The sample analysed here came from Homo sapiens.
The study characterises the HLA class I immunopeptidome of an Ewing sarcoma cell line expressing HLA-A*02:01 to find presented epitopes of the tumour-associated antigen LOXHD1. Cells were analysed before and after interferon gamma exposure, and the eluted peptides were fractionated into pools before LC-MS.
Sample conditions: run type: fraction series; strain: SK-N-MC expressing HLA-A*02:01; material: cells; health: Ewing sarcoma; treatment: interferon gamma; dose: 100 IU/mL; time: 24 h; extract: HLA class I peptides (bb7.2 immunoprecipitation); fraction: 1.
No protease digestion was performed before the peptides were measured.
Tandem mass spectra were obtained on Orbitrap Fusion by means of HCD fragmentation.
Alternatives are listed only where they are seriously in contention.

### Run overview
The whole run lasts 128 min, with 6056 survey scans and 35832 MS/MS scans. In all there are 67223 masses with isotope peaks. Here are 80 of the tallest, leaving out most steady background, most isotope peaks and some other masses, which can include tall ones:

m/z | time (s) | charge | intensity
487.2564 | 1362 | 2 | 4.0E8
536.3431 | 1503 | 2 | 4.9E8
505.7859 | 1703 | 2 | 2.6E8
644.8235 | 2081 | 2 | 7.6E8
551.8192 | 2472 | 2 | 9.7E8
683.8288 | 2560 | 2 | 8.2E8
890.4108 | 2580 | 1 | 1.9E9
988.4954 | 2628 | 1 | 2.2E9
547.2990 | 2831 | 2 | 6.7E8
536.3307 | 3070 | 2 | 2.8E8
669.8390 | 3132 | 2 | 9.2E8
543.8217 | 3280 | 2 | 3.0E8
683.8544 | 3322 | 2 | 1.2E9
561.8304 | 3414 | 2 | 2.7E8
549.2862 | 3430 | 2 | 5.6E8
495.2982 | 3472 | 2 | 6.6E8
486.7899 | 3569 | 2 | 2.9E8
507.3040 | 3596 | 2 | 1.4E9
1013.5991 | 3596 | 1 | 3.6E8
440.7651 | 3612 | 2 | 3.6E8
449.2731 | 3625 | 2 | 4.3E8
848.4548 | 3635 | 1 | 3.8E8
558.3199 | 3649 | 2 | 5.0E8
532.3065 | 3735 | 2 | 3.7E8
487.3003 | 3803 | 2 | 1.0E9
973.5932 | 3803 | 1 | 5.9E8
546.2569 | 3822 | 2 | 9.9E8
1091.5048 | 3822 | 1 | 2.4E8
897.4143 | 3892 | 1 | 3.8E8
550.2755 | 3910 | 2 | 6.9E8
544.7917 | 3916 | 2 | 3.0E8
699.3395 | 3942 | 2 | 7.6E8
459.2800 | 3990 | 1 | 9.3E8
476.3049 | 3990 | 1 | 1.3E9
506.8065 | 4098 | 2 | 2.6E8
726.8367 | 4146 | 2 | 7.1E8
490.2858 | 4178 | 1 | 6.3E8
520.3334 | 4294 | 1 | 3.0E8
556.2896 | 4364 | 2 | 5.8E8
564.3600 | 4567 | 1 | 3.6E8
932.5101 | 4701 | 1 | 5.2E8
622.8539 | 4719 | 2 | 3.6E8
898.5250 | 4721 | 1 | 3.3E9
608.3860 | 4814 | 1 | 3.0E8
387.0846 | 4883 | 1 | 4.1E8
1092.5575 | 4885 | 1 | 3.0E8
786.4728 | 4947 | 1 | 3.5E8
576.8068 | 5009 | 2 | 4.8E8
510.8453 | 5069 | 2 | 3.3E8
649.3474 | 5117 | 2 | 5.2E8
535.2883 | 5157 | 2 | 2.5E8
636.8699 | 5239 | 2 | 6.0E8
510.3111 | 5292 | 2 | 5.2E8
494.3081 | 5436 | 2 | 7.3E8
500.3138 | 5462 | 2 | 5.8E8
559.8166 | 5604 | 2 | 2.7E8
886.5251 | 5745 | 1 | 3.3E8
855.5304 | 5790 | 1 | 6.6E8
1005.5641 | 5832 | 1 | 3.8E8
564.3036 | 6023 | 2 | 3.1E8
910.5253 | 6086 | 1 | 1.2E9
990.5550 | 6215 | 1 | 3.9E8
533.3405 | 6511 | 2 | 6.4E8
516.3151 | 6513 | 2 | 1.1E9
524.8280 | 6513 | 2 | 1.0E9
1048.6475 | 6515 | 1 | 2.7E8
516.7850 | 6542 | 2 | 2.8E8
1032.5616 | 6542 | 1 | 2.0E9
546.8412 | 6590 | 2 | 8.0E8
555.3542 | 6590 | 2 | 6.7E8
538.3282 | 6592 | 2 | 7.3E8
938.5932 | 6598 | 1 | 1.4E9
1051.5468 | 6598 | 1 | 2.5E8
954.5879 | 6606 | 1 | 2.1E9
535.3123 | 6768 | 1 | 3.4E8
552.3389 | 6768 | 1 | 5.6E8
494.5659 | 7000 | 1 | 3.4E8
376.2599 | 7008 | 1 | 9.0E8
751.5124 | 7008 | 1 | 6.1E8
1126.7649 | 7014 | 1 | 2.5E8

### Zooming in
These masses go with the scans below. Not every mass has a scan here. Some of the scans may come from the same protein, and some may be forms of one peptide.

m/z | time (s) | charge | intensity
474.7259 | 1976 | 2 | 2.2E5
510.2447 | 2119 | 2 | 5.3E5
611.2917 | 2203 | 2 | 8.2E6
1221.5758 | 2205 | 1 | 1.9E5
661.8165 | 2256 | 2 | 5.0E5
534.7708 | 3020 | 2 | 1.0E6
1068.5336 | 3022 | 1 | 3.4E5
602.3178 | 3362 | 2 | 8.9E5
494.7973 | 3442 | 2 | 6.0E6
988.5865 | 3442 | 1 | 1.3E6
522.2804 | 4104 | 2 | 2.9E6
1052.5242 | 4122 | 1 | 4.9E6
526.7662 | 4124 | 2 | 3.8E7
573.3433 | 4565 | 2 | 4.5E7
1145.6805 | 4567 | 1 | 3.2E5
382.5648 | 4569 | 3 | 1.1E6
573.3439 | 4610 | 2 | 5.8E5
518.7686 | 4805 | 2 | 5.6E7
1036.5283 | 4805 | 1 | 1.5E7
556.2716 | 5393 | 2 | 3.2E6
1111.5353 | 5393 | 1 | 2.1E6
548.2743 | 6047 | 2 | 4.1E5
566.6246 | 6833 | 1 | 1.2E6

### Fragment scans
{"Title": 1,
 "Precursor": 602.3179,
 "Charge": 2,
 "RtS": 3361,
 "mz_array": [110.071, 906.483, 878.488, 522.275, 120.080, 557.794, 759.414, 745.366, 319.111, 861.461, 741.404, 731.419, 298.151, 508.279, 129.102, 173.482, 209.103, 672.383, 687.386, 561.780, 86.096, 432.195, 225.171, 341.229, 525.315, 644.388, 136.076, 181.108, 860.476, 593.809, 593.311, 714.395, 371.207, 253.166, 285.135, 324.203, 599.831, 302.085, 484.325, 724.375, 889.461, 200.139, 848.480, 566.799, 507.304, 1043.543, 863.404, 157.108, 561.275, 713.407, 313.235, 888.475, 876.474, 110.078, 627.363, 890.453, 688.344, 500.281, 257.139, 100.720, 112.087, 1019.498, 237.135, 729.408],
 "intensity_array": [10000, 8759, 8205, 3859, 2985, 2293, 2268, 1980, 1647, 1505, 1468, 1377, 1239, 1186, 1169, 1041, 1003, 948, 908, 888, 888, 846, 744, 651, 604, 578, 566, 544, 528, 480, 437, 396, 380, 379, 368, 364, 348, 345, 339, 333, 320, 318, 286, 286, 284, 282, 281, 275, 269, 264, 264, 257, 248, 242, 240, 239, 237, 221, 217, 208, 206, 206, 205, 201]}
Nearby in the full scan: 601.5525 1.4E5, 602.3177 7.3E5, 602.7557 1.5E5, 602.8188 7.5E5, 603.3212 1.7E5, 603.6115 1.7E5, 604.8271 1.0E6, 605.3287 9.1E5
Hits:
1) RLAPSFSFHAA | 99%
Source protein: Dual specificity tyrosine-phosphorylation-regulated kinase 1A (DYRK1A, Q13627)
Assigned peaks: 298.151 = y3, 863.404 = y8, 341.229 = b3, 525.315 = b5, 672.383 = b6, 759.414 = b7, 906.483 = b8, 1043.543 = b9, 522.275 = b9²⁺, 557.794 = b10²⁺, 253.166 = b2-NH3, 324.203 = b3-NH3, 507.304 = b5-H2O, 741.404 = b7-H2O, 371.207 = b7-H2O²⁺, 888.475 = b8-H2O, 889.461 = b8-NH3, 313.235 = a3, 644.388 = a6, 731.419 = a7, 878.488 = a8, 593.311 = prec-H2O²⁺, 593.809 = prec-NH3²⁺, 181.108 = int(HA-CO), 209.103 = int(HA), 257.139 = int(FH-CO), 285.135 = int(FH), 86.096 = L/I immonium, 110.071 = H immonium, 112.087 = R-NH3 immonium, 120.080 = F immonium

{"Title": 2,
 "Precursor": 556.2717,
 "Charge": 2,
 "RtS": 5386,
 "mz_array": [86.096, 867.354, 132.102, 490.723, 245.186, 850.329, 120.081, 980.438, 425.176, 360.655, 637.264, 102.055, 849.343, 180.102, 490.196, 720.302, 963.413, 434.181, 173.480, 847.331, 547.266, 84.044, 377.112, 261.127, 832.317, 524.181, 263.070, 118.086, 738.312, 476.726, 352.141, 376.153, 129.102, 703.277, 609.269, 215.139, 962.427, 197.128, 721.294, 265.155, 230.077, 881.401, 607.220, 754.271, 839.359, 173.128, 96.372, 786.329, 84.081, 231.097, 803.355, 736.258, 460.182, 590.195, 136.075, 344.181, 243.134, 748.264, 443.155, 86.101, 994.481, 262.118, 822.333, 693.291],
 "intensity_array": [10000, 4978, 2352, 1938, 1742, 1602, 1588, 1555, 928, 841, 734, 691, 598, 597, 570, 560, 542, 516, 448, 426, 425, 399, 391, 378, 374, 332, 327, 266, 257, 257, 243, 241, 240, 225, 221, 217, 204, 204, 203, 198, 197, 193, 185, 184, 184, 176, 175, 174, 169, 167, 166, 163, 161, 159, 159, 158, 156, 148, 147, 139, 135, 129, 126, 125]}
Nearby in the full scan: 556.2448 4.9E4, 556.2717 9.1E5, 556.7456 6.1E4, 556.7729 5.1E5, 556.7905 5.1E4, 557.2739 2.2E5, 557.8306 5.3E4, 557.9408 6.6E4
Hits:
1) IM(+15.99)DNFTEII | 99%
Source protein: Mediator of RNA polymerase II transcription subunit 22 (MED22, Q15528)
Assigned peaks: 132.102 = y1, 245.186 = y2, 261.127 = b2, 376.153 = b3, 490.196 = b4, 637.264 = b5, 738.312 = b6, 867.354 = b7, 980.438 = b8, 197.128 = b2-CH4SO, 720.302 = b6-H2O, 803.355 = b7-CH4SO, 849.343 = b7-H2O, 850.329 = b7-NH3, 962.427 = b8-H2O, 963.413 = b8-NH3, 609.269 = a5, 839.359 = a7, 547.266 = prec-H2O²⁺, 215.139 = int(EI-CO), 230.077 = int(DN), 231.097 = int(TE), 243.134 = int(EI), 262.118 = int(NF), 263.070 = int(M(+15.99)D), 344.181 = int(TEI), 377.112 = int(M(+15.99)DN), 524.181 = int(M(+15.99)DNF), 84.044 = E-H2O immonium, 86.096 = L/I immonium, 102.055 = E immonium, 120.081 = F immonium

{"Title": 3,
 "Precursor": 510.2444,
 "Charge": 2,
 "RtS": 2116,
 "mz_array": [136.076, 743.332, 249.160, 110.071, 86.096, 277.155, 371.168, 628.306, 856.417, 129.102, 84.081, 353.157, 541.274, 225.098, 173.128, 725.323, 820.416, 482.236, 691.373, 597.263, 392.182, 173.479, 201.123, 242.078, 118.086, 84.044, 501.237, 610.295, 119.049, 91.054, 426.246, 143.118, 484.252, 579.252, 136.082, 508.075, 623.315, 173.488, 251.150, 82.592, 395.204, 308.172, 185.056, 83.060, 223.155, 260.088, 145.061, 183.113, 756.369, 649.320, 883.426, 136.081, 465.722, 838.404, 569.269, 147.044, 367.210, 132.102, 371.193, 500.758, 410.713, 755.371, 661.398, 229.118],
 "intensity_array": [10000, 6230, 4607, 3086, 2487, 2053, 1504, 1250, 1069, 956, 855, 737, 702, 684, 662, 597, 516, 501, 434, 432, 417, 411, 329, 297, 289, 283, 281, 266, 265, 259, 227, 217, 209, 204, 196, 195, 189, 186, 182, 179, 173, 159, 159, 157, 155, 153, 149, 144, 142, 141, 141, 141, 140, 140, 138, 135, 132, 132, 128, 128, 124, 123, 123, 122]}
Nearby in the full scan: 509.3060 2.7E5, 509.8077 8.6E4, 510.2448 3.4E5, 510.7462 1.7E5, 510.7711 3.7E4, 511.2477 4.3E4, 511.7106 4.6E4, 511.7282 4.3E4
Hits:
1) YLDSGIHSGA | 99%
Source protein: Catenin beta-1 (CTNNB1, P35222)
Assigned peaks: 371.168 = y4, 484.252 = y5, 541.274 = y6, 628.306 = y7, 743.332 = y8, 856.417 = y9, 277.155 = b2, 392.182 = b3, 649.320 = b6, 465.722 = b9²⁺, 353.157 = y4-H2O, 610.295 = y7-H2O, 725.323 = y8-H2O, 838.404 = y9-H2O, 249.160 = a2, 501.237 = prec-H2O²⁺, 145.061 = int(SG), 201.123 = int(LD-CO), 223.155 = int(IH-CO), 225.098 = int(HS), 229.118 = int(LD), 242.078 = int(DSG-H2O), 251.150 = int(IH), 260.088 = int(DSG), 308.172 = int(GIH), 395.204 = int(SGIH), 86.096 = L/I immonium, 110.071 = H immonium, 136.076 = Y immonium

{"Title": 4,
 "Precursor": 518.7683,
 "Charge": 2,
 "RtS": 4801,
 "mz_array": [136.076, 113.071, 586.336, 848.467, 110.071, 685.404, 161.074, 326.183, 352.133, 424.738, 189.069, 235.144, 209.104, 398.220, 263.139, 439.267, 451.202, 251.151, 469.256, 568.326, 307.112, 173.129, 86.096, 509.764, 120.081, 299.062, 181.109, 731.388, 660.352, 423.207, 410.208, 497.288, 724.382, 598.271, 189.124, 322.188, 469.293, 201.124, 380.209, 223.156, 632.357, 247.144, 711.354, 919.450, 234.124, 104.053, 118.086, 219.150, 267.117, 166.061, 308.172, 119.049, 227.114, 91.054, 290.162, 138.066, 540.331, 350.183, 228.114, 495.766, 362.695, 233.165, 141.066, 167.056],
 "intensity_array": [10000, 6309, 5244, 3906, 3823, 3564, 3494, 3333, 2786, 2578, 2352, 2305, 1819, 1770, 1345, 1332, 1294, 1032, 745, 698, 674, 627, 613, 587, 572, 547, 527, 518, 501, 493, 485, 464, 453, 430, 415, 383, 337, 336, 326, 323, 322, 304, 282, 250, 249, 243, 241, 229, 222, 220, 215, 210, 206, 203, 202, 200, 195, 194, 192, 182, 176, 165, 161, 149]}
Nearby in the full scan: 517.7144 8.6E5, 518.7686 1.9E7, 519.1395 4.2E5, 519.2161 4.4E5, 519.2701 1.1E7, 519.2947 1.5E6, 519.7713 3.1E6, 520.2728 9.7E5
Hits:
1) GMYVFLHAV | 99%
Source protein: ORM1-like protein 1 (ORMDL1, Q9P0S3)
Assigned peaks: 118.086 = y1, 189.124 = y2, 326.183 = y3, 439.267 = y4, 586.336 = y5, 685.404 = y6, 848.467 = y7, 424.738 = y7²⁺, 189.069 = b2, 352.133 = b3, 451.202 = b4, 598.271 = b5, 711.354 = b6, 919.450 = b8, 308.172 = y3-H2O, 161.074 = a2, 423.207 = a4, 509.764 = prec-H2O²⁺, 181.109 = int(HA-CO), 209.104 = int(HA), 219.150 = int(VF-CO), 223.156 = int(LH-CO), 235.144 = int(YV-CO), 247.144 = int(VF), 251.151 = int(LH), 263.139 = int(YV), 322.188 = int(LHA), 398.220 = int(FLH), 410.208 = int(YVF), 469.256 = int(FLHA), 497.288 = int(VFLH), 86.096 = L/I immonium, 104.053 = M immonium, 110.071 = H immonium, 120.081 = F immonium, 136.076 = Y immonium

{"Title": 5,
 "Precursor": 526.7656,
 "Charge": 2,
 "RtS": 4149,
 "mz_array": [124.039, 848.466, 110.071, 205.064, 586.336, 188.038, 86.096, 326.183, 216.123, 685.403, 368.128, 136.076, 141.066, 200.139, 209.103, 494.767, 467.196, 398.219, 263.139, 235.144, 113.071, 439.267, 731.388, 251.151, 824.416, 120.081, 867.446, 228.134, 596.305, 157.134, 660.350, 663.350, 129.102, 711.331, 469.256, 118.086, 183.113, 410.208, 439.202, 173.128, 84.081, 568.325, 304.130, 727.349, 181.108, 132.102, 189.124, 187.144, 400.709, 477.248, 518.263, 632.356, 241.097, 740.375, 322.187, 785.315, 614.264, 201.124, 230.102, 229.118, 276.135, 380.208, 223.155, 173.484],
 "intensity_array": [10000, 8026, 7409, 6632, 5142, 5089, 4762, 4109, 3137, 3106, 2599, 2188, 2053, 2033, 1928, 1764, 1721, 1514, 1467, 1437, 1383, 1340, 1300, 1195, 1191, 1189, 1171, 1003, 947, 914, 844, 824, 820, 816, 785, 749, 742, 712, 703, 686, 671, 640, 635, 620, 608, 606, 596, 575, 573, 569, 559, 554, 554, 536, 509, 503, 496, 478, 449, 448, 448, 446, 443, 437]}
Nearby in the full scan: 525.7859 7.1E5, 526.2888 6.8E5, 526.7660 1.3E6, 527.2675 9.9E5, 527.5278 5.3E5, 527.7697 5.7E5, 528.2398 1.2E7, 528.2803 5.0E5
Against scan 4, this peptide measures about 15.99 Da heavier. Recurring here: scan 4's y1, y2, y3, y4, y5, y6 and y7. Moved by the same mass: that scan's b2 to 205.064, b3 to 368.128, b4 to 467.196, b5 to 614.264, b6 to 727.349.
Hits:
1) GM(+15.99)YVFLHAV | 99%
Source protein: ORM1-like protein 1 (ORMDL1, Q9P0S3)
Assigned peaks: 118.086 = y1, 189.124 = y2, 326.183 = y3, 439.267 = y4, 586.336 = y5, 685.403 = y6, 848.466 = y7, 205.064 = b2, 368.128 = b3, 467.196 = b4, 614.264 = b5, 727.349 = b6, 141.066 = b2-CH4SO, 304.130 = b3-CH4SO, 663.350 = b6-CH4SO, 439.202 = a4, 494.767 = prec-CH4SO²⁺, 181.108 = int(HA-CO), 209.103 = int(HA), 223.155 = int(LH-CO), 235.144 = int(YV-CO), 251.151 = int(LH), 263.139 = int(YV), 322.187 = int(LHA), 398.219 = int(FLH), 410.208 = int(YVF), 469.256 = int(FLHA), 86.096 = L/I immonium, 110.071 = H immonium, 120.081 = F immonium, 136.076 = Y immonium

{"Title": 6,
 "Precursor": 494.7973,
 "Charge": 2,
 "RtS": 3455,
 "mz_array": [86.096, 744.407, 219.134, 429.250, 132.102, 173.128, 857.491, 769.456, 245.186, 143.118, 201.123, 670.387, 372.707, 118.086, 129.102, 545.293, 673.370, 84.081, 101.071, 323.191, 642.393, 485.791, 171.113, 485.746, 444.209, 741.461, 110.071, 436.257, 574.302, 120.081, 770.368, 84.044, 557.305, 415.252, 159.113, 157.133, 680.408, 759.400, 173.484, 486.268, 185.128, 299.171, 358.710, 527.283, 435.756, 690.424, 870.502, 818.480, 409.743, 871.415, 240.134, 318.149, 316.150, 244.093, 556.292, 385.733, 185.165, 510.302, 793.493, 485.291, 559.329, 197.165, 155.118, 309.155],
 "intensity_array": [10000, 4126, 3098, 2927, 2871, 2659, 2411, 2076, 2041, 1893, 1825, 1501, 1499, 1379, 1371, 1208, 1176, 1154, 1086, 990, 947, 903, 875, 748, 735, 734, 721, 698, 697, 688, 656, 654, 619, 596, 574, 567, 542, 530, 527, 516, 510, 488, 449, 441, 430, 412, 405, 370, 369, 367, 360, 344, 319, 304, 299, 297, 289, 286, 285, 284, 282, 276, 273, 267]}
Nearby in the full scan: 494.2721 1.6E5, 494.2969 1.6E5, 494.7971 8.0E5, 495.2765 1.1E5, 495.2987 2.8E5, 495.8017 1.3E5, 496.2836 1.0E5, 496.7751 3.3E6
Hits:
1) GLQKM(+15.99)VALL | 99%
Source protein: Catenin beta-1 (CTNNB1, P35222)
Assigned peaks: 132.102 = y1, 245.186 = y2, 690.424 = y6, 818.480 = y7, 409.743 = y7²⁺, 171.113 = b2, 299.171 = b3, 574.302 = b5, 673.370 = b6, 744.407 = b7, 372.707 = b7²⁺, 857.491 = b8, 429.250 = b8²⁺, 510.302 = b5-CH4SO, 556.292 = b5-H2O, 680.408 = b7-CH4SO, 793.493 = b8-CH4SO, 143.118 = a2, 485.791 = prec-H2O²⁺, 157.133 = int(AL-CO), 185.128 = int(AL), 318.149 = int(M(+15.99)VA), 84.044 = Q-NH3 immonium, 84.081 = K-NH3 immonium, 86.096 = L/I immonium, 101.071 = Q immonium

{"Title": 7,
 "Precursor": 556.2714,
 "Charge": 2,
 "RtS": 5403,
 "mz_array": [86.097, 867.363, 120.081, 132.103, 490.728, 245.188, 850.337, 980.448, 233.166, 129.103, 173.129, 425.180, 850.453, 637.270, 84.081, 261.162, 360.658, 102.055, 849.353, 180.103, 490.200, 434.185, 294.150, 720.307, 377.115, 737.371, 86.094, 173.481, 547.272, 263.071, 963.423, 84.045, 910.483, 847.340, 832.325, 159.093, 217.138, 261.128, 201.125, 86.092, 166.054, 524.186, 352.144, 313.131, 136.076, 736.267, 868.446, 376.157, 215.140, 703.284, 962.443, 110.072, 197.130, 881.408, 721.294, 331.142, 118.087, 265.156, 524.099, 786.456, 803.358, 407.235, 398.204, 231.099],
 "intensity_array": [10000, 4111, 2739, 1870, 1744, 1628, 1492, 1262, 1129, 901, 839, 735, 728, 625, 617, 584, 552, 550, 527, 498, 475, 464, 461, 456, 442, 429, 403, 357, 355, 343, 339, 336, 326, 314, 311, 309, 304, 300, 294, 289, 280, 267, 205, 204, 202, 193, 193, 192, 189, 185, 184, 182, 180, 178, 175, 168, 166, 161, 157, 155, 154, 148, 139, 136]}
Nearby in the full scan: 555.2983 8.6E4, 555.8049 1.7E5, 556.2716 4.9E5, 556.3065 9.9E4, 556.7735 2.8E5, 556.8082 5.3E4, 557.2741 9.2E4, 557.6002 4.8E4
The same precursor as scan 2 and at about the same time. Recurring here: scan 2's b2, b3, b4, b5, b7, b8, y1 and y2.
Hits:
1) IM(+15.99)DNFTEII | 99%
Source protein: Mediator of RNA polymerase II transcription subunit 22 (MED22, Q15528)
Assigned peaks: 132.103 = y1, 245.188 = y2, 261.128 = b2, 376.157 = b3, 490.200 = b4, 637.270 = b5, 867.363 = b7, 980.448 = b8, 197.130 = b2-CH4SO, 720.307 = b6-H2O, 721.294 = b6-NH3, 803.358 = b7-CH4SO, 849.353 = b7-H2O, 850.337 = b7-NH3, 962.443 = b8-H2O, 963.423 = b8-NH3, 547.272 = prec-H2O²⁺, 231.099 = int(TE), 263.071 = int(M(+15.99)D), 377.115 = int(M(+15.99)DN), 524.186 = int(M(+15.99)DNF), 84.045 = E-H2O immonium, 86.097 = L/I immonium, 102.055 = E immonium, 120.081 = F immonium

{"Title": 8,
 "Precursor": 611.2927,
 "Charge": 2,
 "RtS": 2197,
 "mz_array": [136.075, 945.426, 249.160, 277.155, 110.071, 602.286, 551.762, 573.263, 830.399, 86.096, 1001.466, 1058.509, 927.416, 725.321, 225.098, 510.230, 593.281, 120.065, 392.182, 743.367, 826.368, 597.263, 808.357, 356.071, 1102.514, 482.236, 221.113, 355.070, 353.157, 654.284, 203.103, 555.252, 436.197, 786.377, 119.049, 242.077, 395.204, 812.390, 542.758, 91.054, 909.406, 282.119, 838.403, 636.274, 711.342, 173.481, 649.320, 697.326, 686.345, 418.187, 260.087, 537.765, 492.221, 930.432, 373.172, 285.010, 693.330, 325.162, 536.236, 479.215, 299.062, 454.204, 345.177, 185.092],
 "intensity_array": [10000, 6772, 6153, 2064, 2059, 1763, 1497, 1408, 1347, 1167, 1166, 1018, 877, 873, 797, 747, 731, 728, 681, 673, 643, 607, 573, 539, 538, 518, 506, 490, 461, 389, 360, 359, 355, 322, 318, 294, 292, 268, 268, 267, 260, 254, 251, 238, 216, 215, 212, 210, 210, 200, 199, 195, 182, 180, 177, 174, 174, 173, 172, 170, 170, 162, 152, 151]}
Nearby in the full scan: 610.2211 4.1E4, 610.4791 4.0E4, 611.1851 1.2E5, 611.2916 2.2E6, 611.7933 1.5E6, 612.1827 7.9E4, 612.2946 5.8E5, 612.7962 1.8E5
Relative to scan 3, the neutral mass is about 202.10 Da heavier. Recurring here: scan 3's b2, b3 and b6. Moved by the same mass: scan 3's y4 to 573.263 (y6 here), y5 to 686.345 (y7 here), y6 to 743.367 (y8 here), y7 to 830.399 (y9 here), y8 to 945.426 (y10 here).
Hits:
1) YLDSGIHSGATT | 99%
Source protein: Catenin beta-1 (CTNNB1, P35222)
Assigned peaks: 120.065 = y1, 221.113 = y2, 573.263 = y6, 686.345 = y7, 743.367 = y8, 830.399 = y9, 945.426 = y10, 1058.509 = y11, 277.155 = b2, 392.182 = b3, 479.215 = b4, 536.236 = b5, 649.320 = b6, 786.377 = b7, 930.432 = b9, 1001.466 = b10, 1102.514 = b11, 551.762 = b11²⁺, 203.103 = y2-H2O, 555.252 = y6-H2O, 812.390 = y9-H2O, 927.416 = y10-H2O, 542.758 = b11-H2O²⁺, 249.160 = a2, 602.286 = prec-H2O²⁺, 225.098 = int(HS), 242.077 = int(DSG-H2O), 260.087 = int(DSG), 282.119 = int(HSG), 353.157 = int(HSGA), 373.172 = int(LDSG), 395.204 = int(SGIH), 86.096 = L/I immonium, 110.071 = H immonium, 136.075 = Y immonium

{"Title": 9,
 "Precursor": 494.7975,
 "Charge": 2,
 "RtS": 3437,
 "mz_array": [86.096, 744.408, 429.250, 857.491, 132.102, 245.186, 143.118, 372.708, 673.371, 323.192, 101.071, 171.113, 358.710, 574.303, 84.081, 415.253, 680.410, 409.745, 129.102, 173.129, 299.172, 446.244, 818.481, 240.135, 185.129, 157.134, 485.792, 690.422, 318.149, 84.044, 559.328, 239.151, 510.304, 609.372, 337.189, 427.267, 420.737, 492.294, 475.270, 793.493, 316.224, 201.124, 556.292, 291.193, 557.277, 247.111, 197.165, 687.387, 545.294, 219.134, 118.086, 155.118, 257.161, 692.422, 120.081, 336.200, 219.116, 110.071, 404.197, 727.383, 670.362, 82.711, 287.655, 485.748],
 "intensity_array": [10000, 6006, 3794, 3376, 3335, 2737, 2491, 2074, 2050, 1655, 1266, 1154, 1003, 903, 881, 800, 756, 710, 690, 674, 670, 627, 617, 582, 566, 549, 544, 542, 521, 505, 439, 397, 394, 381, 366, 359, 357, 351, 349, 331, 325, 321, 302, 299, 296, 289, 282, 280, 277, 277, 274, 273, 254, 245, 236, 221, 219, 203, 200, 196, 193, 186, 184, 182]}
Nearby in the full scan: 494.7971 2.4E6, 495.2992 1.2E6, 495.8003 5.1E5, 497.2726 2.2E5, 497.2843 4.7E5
The same precursor as scan 6 and at about the same time. Recurring here: scan 6's b7²⁺, b8, b8²⁺, y1, y2, y6, y7 and y7²⁺.
Hits:
1) GLQKM(+15.99)VALL | 99%
Source protein: Catenin beta-1 (CTNNB1, P35222)
Assigned peaks: 132.102 = y1, 245.186 = y2, 316.224 = y3, 690.422 = y6, 818.481 = y7, 409.745 = y7²⁺, 171.113 = b2, 299.172 = b3, 427.267 = b4, 574.303 = b5, 287.655 = b5²⁺, 673.371 = b6, 337.189 = b6²⁺, 744.408 = b7, 372.708 = b7²⁺, 857.491 = b8, 429.250 = b8²⁺, 510.304 = b5-CH4SO, 556.292 = b5-H2O, 557.277 = b5-NH3, 609.372 = b6-CH4SO, 680.410 = b7-CH4SO, 727.383 = b7-NH3, 793.493 = b8-CH4SO, 420.737 = b8-NH3²⁺, 143.118 = a2, 485.792 = prec-H2O²⁺, 157.134 = int(AL-CO), 185.129 = int(AL), 219.116 = int(M(+15.99)V-CO), 247.111 = int(M(+15.99)V), 257.161 = int(QK), 318.149 = int(M(+15.99)VA), 404.197 = int(QKM(+15.99)), 446.244 = int(KM(+15.99)VA), 84.044 = Q-NH3 immonium, 84.081 = K-NH3 immonium, 86.096 = L/I immonium, 101.071 = Q immonium

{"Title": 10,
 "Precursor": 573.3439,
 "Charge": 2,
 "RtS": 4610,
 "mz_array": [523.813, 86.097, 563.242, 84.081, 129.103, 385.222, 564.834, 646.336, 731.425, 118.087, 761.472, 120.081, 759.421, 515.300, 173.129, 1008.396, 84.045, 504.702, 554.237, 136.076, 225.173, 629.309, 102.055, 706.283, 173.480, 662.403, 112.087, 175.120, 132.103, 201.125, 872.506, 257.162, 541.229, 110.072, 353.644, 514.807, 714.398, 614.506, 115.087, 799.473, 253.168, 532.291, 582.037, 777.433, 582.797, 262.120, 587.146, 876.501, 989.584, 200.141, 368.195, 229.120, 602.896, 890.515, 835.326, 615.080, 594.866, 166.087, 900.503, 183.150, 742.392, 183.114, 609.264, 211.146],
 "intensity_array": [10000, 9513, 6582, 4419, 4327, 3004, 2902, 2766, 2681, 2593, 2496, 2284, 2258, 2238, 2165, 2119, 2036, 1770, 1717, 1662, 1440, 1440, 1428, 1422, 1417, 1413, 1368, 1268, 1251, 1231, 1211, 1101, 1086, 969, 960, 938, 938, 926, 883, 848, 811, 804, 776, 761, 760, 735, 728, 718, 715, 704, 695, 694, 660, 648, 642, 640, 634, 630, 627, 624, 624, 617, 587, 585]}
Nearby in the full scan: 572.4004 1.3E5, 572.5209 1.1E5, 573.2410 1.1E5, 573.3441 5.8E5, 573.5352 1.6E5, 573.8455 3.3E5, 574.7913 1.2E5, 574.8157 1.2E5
Hits:
1) RLDFNLIRV | 99%
Source protein: Bifunctional purine biosynthesis protein ATIC (ATIC, P31939)
Assigned peaks: 118.087 = y1, 761.472 = y6, 876.501 = y7, 989.584 = y8, 385.222 = b3, 532.291 = b4, 646.336 = b5, 759.421 = b6, 872.506 = b7, 514.807 = b8²⁺, 257.162 = y2-NH3, 253.168 = b2-NH3, 368.195 = b3-NH3, 629.309 = b5-NH3, 742.392 = b6-NH3, 731.425 = a6, 564.834 = prec-NH3²⁺, 86.097 = L/I immonium, 112.087 = R-NH3 immonium, 120.081 = F immonium

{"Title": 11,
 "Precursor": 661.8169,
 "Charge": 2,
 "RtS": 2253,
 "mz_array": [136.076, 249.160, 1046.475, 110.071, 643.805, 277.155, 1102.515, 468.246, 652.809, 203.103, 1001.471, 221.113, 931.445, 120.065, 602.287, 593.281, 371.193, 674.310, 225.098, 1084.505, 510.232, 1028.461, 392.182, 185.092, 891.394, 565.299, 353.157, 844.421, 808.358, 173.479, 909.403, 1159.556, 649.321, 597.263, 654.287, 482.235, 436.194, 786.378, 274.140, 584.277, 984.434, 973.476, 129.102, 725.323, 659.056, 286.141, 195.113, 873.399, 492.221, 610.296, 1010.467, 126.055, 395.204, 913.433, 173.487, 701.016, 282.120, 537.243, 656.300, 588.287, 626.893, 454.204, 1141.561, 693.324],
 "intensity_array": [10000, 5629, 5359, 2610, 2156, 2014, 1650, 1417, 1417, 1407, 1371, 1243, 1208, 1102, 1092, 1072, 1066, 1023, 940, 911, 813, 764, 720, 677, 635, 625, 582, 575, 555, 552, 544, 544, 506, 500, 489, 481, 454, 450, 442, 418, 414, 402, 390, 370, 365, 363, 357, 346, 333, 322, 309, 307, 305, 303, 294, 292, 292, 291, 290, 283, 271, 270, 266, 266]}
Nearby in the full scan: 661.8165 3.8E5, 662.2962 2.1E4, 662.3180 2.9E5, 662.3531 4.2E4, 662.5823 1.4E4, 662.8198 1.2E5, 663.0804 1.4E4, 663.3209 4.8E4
Compared with scan 8, this peptide measures about 101.05 Da heavier. Recurring here: scan 8's b2, b3, b6, b7, b10, b11, y1 and y2. Moved by the same mass, divided by the ion's charge: that scan's b11²⁺ to 602.287 (b12²⁺ here), y6 to 674.310 (y7 here), y8 to 844.421 (y9 here), y9 to 931.445 (y10 here), y10 to 1046.475 (y11 here).
Hits:
1) YLDSGIHSGATTT | 99%
Source protein: Catenin beta-1 (CTNNB1, P35222)
Assigned peaks: 120.065 = y1, 221.113 = y2, 674.310 = y7, 844.421 = y9, 931.445 = y10, 1046.475 = y11, 1159.556 = y12, 277.155 = b2, 392.182 = b3, 649.321 = b6, 786.378 = b7, 873.399 = b8, 1001.471 = b10, 1102.515 = b11, 602.287 = b12²⁺, 203.103 = y2-H2O, 656.300 = y7-H2O, 913.433 = y10-H2O, 1028.461 = y11-H2O, 1141.561 = y12-H2O, 1084.505 = b11-H2O, 593.281 = b12-H2O²⁺, 249.160 = a2, 973.476 = a10, 652.809 = prec-H2O²⁺, 225.098 = int(HS), 274.140 = int(ATT), 282.120 = int(HSG), 353.157 = int(HSGA), 395.204 = int(SGIH), 110.071 = H immonium, 136.076 = Y immonium

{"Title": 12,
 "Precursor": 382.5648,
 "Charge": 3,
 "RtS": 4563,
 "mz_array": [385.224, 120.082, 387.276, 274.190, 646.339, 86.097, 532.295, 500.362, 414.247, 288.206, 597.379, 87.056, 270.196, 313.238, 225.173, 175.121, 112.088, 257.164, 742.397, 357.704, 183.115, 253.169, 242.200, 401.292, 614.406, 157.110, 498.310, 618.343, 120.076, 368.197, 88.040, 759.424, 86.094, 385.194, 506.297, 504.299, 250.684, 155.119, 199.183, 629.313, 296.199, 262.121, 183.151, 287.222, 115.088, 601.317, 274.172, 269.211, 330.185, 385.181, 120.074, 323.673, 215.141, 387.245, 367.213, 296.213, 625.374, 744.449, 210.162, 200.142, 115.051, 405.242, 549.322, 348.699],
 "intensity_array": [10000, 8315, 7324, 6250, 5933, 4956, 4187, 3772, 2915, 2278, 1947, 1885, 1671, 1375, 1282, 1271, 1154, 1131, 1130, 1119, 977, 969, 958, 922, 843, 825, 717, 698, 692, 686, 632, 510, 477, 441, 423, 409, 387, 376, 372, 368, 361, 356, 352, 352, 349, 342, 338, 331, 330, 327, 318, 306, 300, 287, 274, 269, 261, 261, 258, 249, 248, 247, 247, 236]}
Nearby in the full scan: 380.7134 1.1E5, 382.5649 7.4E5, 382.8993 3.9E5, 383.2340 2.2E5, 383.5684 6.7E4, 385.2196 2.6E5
The same neutral mass as scan 10, in a different charge state. The peaks in common include scan 10's b3, b4, b5 and b6.
Hits:
1) RLDFNLIRV | 99%
Source protein: Bifunctional purine biosynthesis protein ATIC (ATIC, P31939)
Assigned peaks: 274.190 = y2, 387.276 = y3, 500.362 = y4, 250.684 = y4²⁺, 614.406 = y5, 270.196 = b2, 385.224 = b3, 532.295 = b4, 646.339 = b5, 323.673 = b5²⁺, 759.424 = b6, 257.164 = y2-NH3, 597.379 = y5-NH3, 744.449 = y6-NH3, 253.169 = b2-NH3, 367.213 = b3-H2O, 368.197 = b3-NH3, 629.313 = b5-NH3, 742.397 = b6-NH3, 506.297 = b8-NH3²⁺, 242.200 = a2, 504.299 = a4, 618.343 = a5, 262.121 = int(FN), 86.097 = L/I immonium, 87.056 = N immonium, 88.040 = D immonium, 112.088 = R-NH3 immonium, 120.082 = F immonium

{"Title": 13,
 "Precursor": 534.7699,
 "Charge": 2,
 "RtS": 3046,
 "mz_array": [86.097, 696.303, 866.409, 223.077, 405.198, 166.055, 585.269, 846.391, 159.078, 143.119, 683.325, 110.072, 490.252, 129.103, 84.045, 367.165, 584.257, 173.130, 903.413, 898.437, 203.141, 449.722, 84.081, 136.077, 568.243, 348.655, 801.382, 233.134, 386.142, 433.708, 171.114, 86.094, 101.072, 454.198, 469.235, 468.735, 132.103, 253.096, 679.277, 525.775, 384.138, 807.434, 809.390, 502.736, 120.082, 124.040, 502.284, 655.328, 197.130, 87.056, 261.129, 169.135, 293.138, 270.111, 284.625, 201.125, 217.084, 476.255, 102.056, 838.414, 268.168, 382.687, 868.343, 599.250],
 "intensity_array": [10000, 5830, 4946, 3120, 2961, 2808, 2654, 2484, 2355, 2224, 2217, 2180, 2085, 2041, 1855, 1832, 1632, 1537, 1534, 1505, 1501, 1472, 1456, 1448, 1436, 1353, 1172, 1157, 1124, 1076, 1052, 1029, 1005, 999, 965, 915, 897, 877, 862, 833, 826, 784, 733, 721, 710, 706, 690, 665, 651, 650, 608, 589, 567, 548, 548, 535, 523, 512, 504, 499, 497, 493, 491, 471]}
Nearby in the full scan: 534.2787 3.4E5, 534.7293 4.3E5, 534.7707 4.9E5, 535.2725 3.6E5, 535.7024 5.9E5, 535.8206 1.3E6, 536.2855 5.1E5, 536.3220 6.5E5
Hits:
1) GLPPGDSNQLA | 90%
Source protein: Catenin beta-1 (CTNNB1, P35222)
Assigned peaks: 203.141 = y2, 801.382 = y8, 898.437 = y9, 171.114 = b2, 268.168 = b3, 866.409 = b9, 143.119 = a2, 838.414 = a9, 525.775 = prec-H2O²⁺, 270.111 = int(PGD), 367.165 = int(PPGD), 454.198 = int(PPGDS), 568.243 = int(PPGDSN), 599.250 = int(PGDSNQ), 84.045 = Q-NH3 immonium, 86.097 = L/I immonium, 87.056 = N immonium, 101.072 = Q immonium

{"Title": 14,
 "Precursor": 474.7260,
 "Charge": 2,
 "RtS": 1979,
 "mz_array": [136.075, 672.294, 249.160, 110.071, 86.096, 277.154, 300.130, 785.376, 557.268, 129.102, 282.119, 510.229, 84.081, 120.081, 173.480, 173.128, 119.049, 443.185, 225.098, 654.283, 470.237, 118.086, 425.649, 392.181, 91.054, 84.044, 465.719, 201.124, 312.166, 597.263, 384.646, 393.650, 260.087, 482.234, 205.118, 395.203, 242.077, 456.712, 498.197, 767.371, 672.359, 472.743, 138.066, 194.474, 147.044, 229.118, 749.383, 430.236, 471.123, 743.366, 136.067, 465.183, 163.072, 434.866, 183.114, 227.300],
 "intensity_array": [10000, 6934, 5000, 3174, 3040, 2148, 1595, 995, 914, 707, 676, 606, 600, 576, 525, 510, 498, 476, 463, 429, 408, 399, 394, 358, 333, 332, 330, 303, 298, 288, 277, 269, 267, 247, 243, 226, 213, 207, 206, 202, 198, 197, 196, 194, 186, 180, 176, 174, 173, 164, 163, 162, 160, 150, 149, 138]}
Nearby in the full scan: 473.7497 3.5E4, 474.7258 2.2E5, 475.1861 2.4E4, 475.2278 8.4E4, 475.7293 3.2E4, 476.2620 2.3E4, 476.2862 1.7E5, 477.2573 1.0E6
Compared with scan 3, the neutral mass is about 71.04 Da lighter. Recurring here: that scan's b2 and b3. Shifted by that mass: that scan's y4 to 300.130 (y3 here), y6 to 470.237 (y5 here), y7 to 557.268 (y6 here), y8 to 672.294 (y7 here), y9 to 785.376 (y8 here).
Hits:
1) YLDSGIHSG | 99%
Source protein: Catenin beta-1 (CTNNB1, P35222)
Assigned peaks: 163.072 = y2, 300.130 = y3, 470.237 = y5, 557.268 = y6, 672.294 = y7, 785.376 = y8, 277.154 = b2, 392.181 = b3, 282.119 = y3-H2O, 395.203 = y4-H2O, 654.283 = y7-H2O, 767.371 = y8-H2O, 249.160 = a2, 465.719 = prec-H2O²⁺, 201.124 = int(LD-CO), 225.098 = int(HS), 229.118 = int(LD), 242.077 = int(DSG-H2O), 260.087 = int(DSG), 86.096 = L/I immonium, 110.071 = H immonium, 136.075 = Y immonium

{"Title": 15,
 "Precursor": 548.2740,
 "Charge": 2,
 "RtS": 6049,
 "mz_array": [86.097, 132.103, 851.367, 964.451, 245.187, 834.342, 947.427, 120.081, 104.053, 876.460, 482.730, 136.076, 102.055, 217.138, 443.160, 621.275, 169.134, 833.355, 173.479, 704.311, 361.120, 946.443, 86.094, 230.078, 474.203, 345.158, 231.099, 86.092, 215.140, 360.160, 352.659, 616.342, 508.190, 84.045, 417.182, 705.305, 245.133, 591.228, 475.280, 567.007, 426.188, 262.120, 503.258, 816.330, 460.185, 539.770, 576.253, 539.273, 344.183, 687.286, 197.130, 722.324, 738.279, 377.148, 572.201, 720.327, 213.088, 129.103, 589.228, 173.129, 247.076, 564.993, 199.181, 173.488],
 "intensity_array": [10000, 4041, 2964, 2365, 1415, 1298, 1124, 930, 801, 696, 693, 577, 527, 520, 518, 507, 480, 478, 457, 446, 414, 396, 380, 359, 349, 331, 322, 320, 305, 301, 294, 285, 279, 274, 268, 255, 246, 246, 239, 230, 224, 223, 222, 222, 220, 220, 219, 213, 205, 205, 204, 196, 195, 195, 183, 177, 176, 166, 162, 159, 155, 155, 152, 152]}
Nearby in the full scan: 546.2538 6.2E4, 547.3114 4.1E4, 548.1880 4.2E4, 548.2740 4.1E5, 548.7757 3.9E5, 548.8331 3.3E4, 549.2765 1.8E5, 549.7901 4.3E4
Compared with scan 7, the neutral mass is about 15.99 Da lighter. Shared peaks include that scan's y1 and y2. Moved by the same mass: that scan's b2 to 245.133, b3 to 360.160, b4 to 474.203, b5 to 621.275, b7 to 851.367.
Hits:
1) IMDNFTEII | 99%
Source protein: Mediator of RNA polymerase II transcription subunit 22 (MED22, Q15528)
Assigned peaks: 132.103 = y1, 245.187 = y2, 475.280 = y4, 245.133 = b2, 360.160 = b3, 474.203 = b4, 621.275 = b5, 722.324 = b6, 851.367 = b7, 964.451 = b8, 704.311 = b6-H2O, 833.355 = b7-H2O, 834.342 = b7-NH3, 946.443 = b8-H2O, 947.427 = b8-NH3, 217.138 = a2, 539.273 = prec-H2O²⁺, 213.088 = int(TE-H2O), 230.078 = int(DN), 231.099 = int(TE), 247.076 = int(MD), 262.120 = int(NF), 344.183 = int(TEI), 361.120 = int(MDN), 377.148 = int(DNF), 508.190 = int(MDNF), 84.045 = E-H2O immonium, 86.097 = L/I immonium, 102.055 = E immonium, 104.053 = M immonium, 120.081 = F immonium, 539.770 = prec-H2O²⁺ iso1

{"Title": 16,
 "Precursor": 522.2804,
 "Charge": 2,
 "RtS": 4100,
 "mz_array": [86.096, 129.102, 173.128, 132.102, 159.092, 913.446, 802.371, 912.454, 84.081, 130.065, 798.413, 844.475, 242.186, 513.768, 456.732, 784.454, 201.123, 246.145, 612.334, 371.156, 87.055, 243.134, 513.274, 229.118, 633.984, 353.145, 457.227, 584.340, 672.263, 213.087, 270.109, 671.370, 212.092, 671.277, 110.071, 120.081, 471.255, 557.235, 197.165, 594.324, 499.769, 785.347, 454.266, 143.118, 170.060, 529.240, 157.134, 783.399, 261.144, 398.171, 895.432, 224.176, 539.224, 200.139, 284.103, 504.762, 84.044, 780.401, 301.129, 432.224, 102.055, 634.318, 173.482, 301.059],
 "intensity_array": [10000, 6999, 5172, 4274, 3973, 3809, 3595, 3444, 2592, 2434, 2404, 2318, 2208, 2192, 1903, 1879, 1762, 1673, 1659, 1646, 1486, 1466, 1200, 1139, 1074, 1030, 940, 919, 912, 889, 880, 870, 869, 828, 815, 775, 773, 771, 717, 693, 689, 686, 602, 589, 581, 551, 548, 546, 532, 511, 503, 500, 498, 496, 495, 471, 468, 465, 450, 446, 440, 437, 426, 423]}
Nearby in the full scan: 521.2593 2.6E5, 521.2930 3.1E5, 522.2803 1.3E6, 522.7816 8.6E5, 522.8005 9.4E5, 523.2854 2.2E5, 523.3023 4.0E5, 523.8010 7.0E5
Hits:
1) KLPDGTWNL | 99%
Source protein: Dual specificity tyrosine-phosphorylation-regulated kinase 1A (DYRK1A, Q13627)
Assigned peaks: 132.102 = y1, 246.145 = y2, 432.224 = y3, 802.371 = y7, 242.186 = b2, 454.266 = b4, 612.334 = b6, 798.413 = b7, 912.454 = b8, 456.732 = b8²⁺, 229.118 = y2-NH3, 785.347 = y7-NH3, 224.176 = b2-H2O, 594.324 = b6-H2O, 780.401 = b7-H2O, 895.432 = b8-NH3, 584.340 = a6, 513.274 = prec-H2O²⁺, 513.768 = prec-NH3²⁺, 213.087 = int(PD), 270.109 = int(PDG), 301.129 = int(WN), 371.156 = int(PDGT), 557.235 = int(PDGTW), 671.277 = int(PDGTWN), 84.081 = K-NH3 immonium, 86.096 = L/I immonium, 87.055 = N immonium, 159.092 = W immonium

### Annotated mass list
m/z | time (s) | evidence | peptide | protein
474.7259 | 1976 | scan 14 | YLDSGIHSG | CTNNB1
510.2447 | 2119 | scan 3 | YLDSGIHSGA | CTNNB1
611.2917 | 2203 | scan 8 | YLDSGIHSGATT | CTNNB1
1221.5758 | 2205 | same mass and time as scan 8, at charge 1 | YLDSGIHSGATT | CTNNB1
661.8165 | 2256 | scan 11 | YLDSGIHSGATTT | CTNNB1
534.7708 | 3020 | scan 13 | GLPPGDSNQLA | CTNNB1
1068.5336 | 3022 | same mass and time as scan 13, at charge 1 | GLPPGDSNQLA | CTNNB1
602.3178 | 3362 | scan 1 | RLAPSFSFHAA | DYRK1A
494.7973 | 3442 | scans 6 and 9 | GLQKM(+15.99)VALL | CTNNB1
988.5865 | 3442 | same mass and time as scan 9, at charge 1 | GLQKM(+15.99)VALL | CTNNB1
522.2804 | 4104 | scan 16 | KLPDGTWNL | DYRK1A
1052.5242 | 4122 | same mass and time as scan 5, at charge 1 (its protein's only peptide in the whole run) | GM(+15.99)YVFLHAV | ORMDL1 (rests on one peptide)
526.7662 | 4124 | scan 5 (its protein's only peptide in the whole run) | GM(+15.99)YVFLHAV | ORMDL1 (rests on one peptide)
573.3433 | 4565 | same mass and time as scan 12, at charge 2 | RLDFNLIRV | ATIC
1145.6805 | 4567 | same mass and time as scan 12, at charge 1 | RLDFNLIRV | ATIC
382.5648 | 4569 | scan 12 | RLDFNLIRV | ATIC
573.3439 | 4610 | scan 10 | RLDFNLIRV | ATIC
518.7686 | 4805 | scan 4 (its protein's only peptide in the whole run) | GMYVFLHAV | ORMDL1 (rests on one peptide)
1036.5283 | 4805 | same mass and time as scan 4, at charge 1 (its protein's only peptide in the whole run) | GMYVFLHAV | ORMDL1 (rests on one peptide)
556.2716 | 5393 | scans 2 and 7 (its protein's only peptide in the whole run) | IM(+15.99)DNFTEII | MED22 (rests on one peptide)
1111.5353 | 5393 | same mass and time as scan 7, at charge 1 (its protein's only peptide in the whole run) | IM(+15.99)DNFTEII | MED22 (rests on one peptide)
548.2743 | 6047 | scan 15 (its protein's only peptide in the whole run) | IMDNFTEII | MED22 (rests on one peptide)
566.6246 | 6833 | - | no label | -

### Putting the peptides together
- Scans 1 and 16: 2 peptides of Dual specificity tyrosine-phosphorylation-regulated kinase 1A (DYRK1A, Q13627). These scans cover residues 16-26 and 397-405 of its 763 residues.
- Scans 3, 6, 8, 9, 11, 13 and 14: 6 peptides of Catenin beta-1 (CTNNB1, P35222). These scans cover residues 30-42, 278-286 and 765-775 of its 781 residues.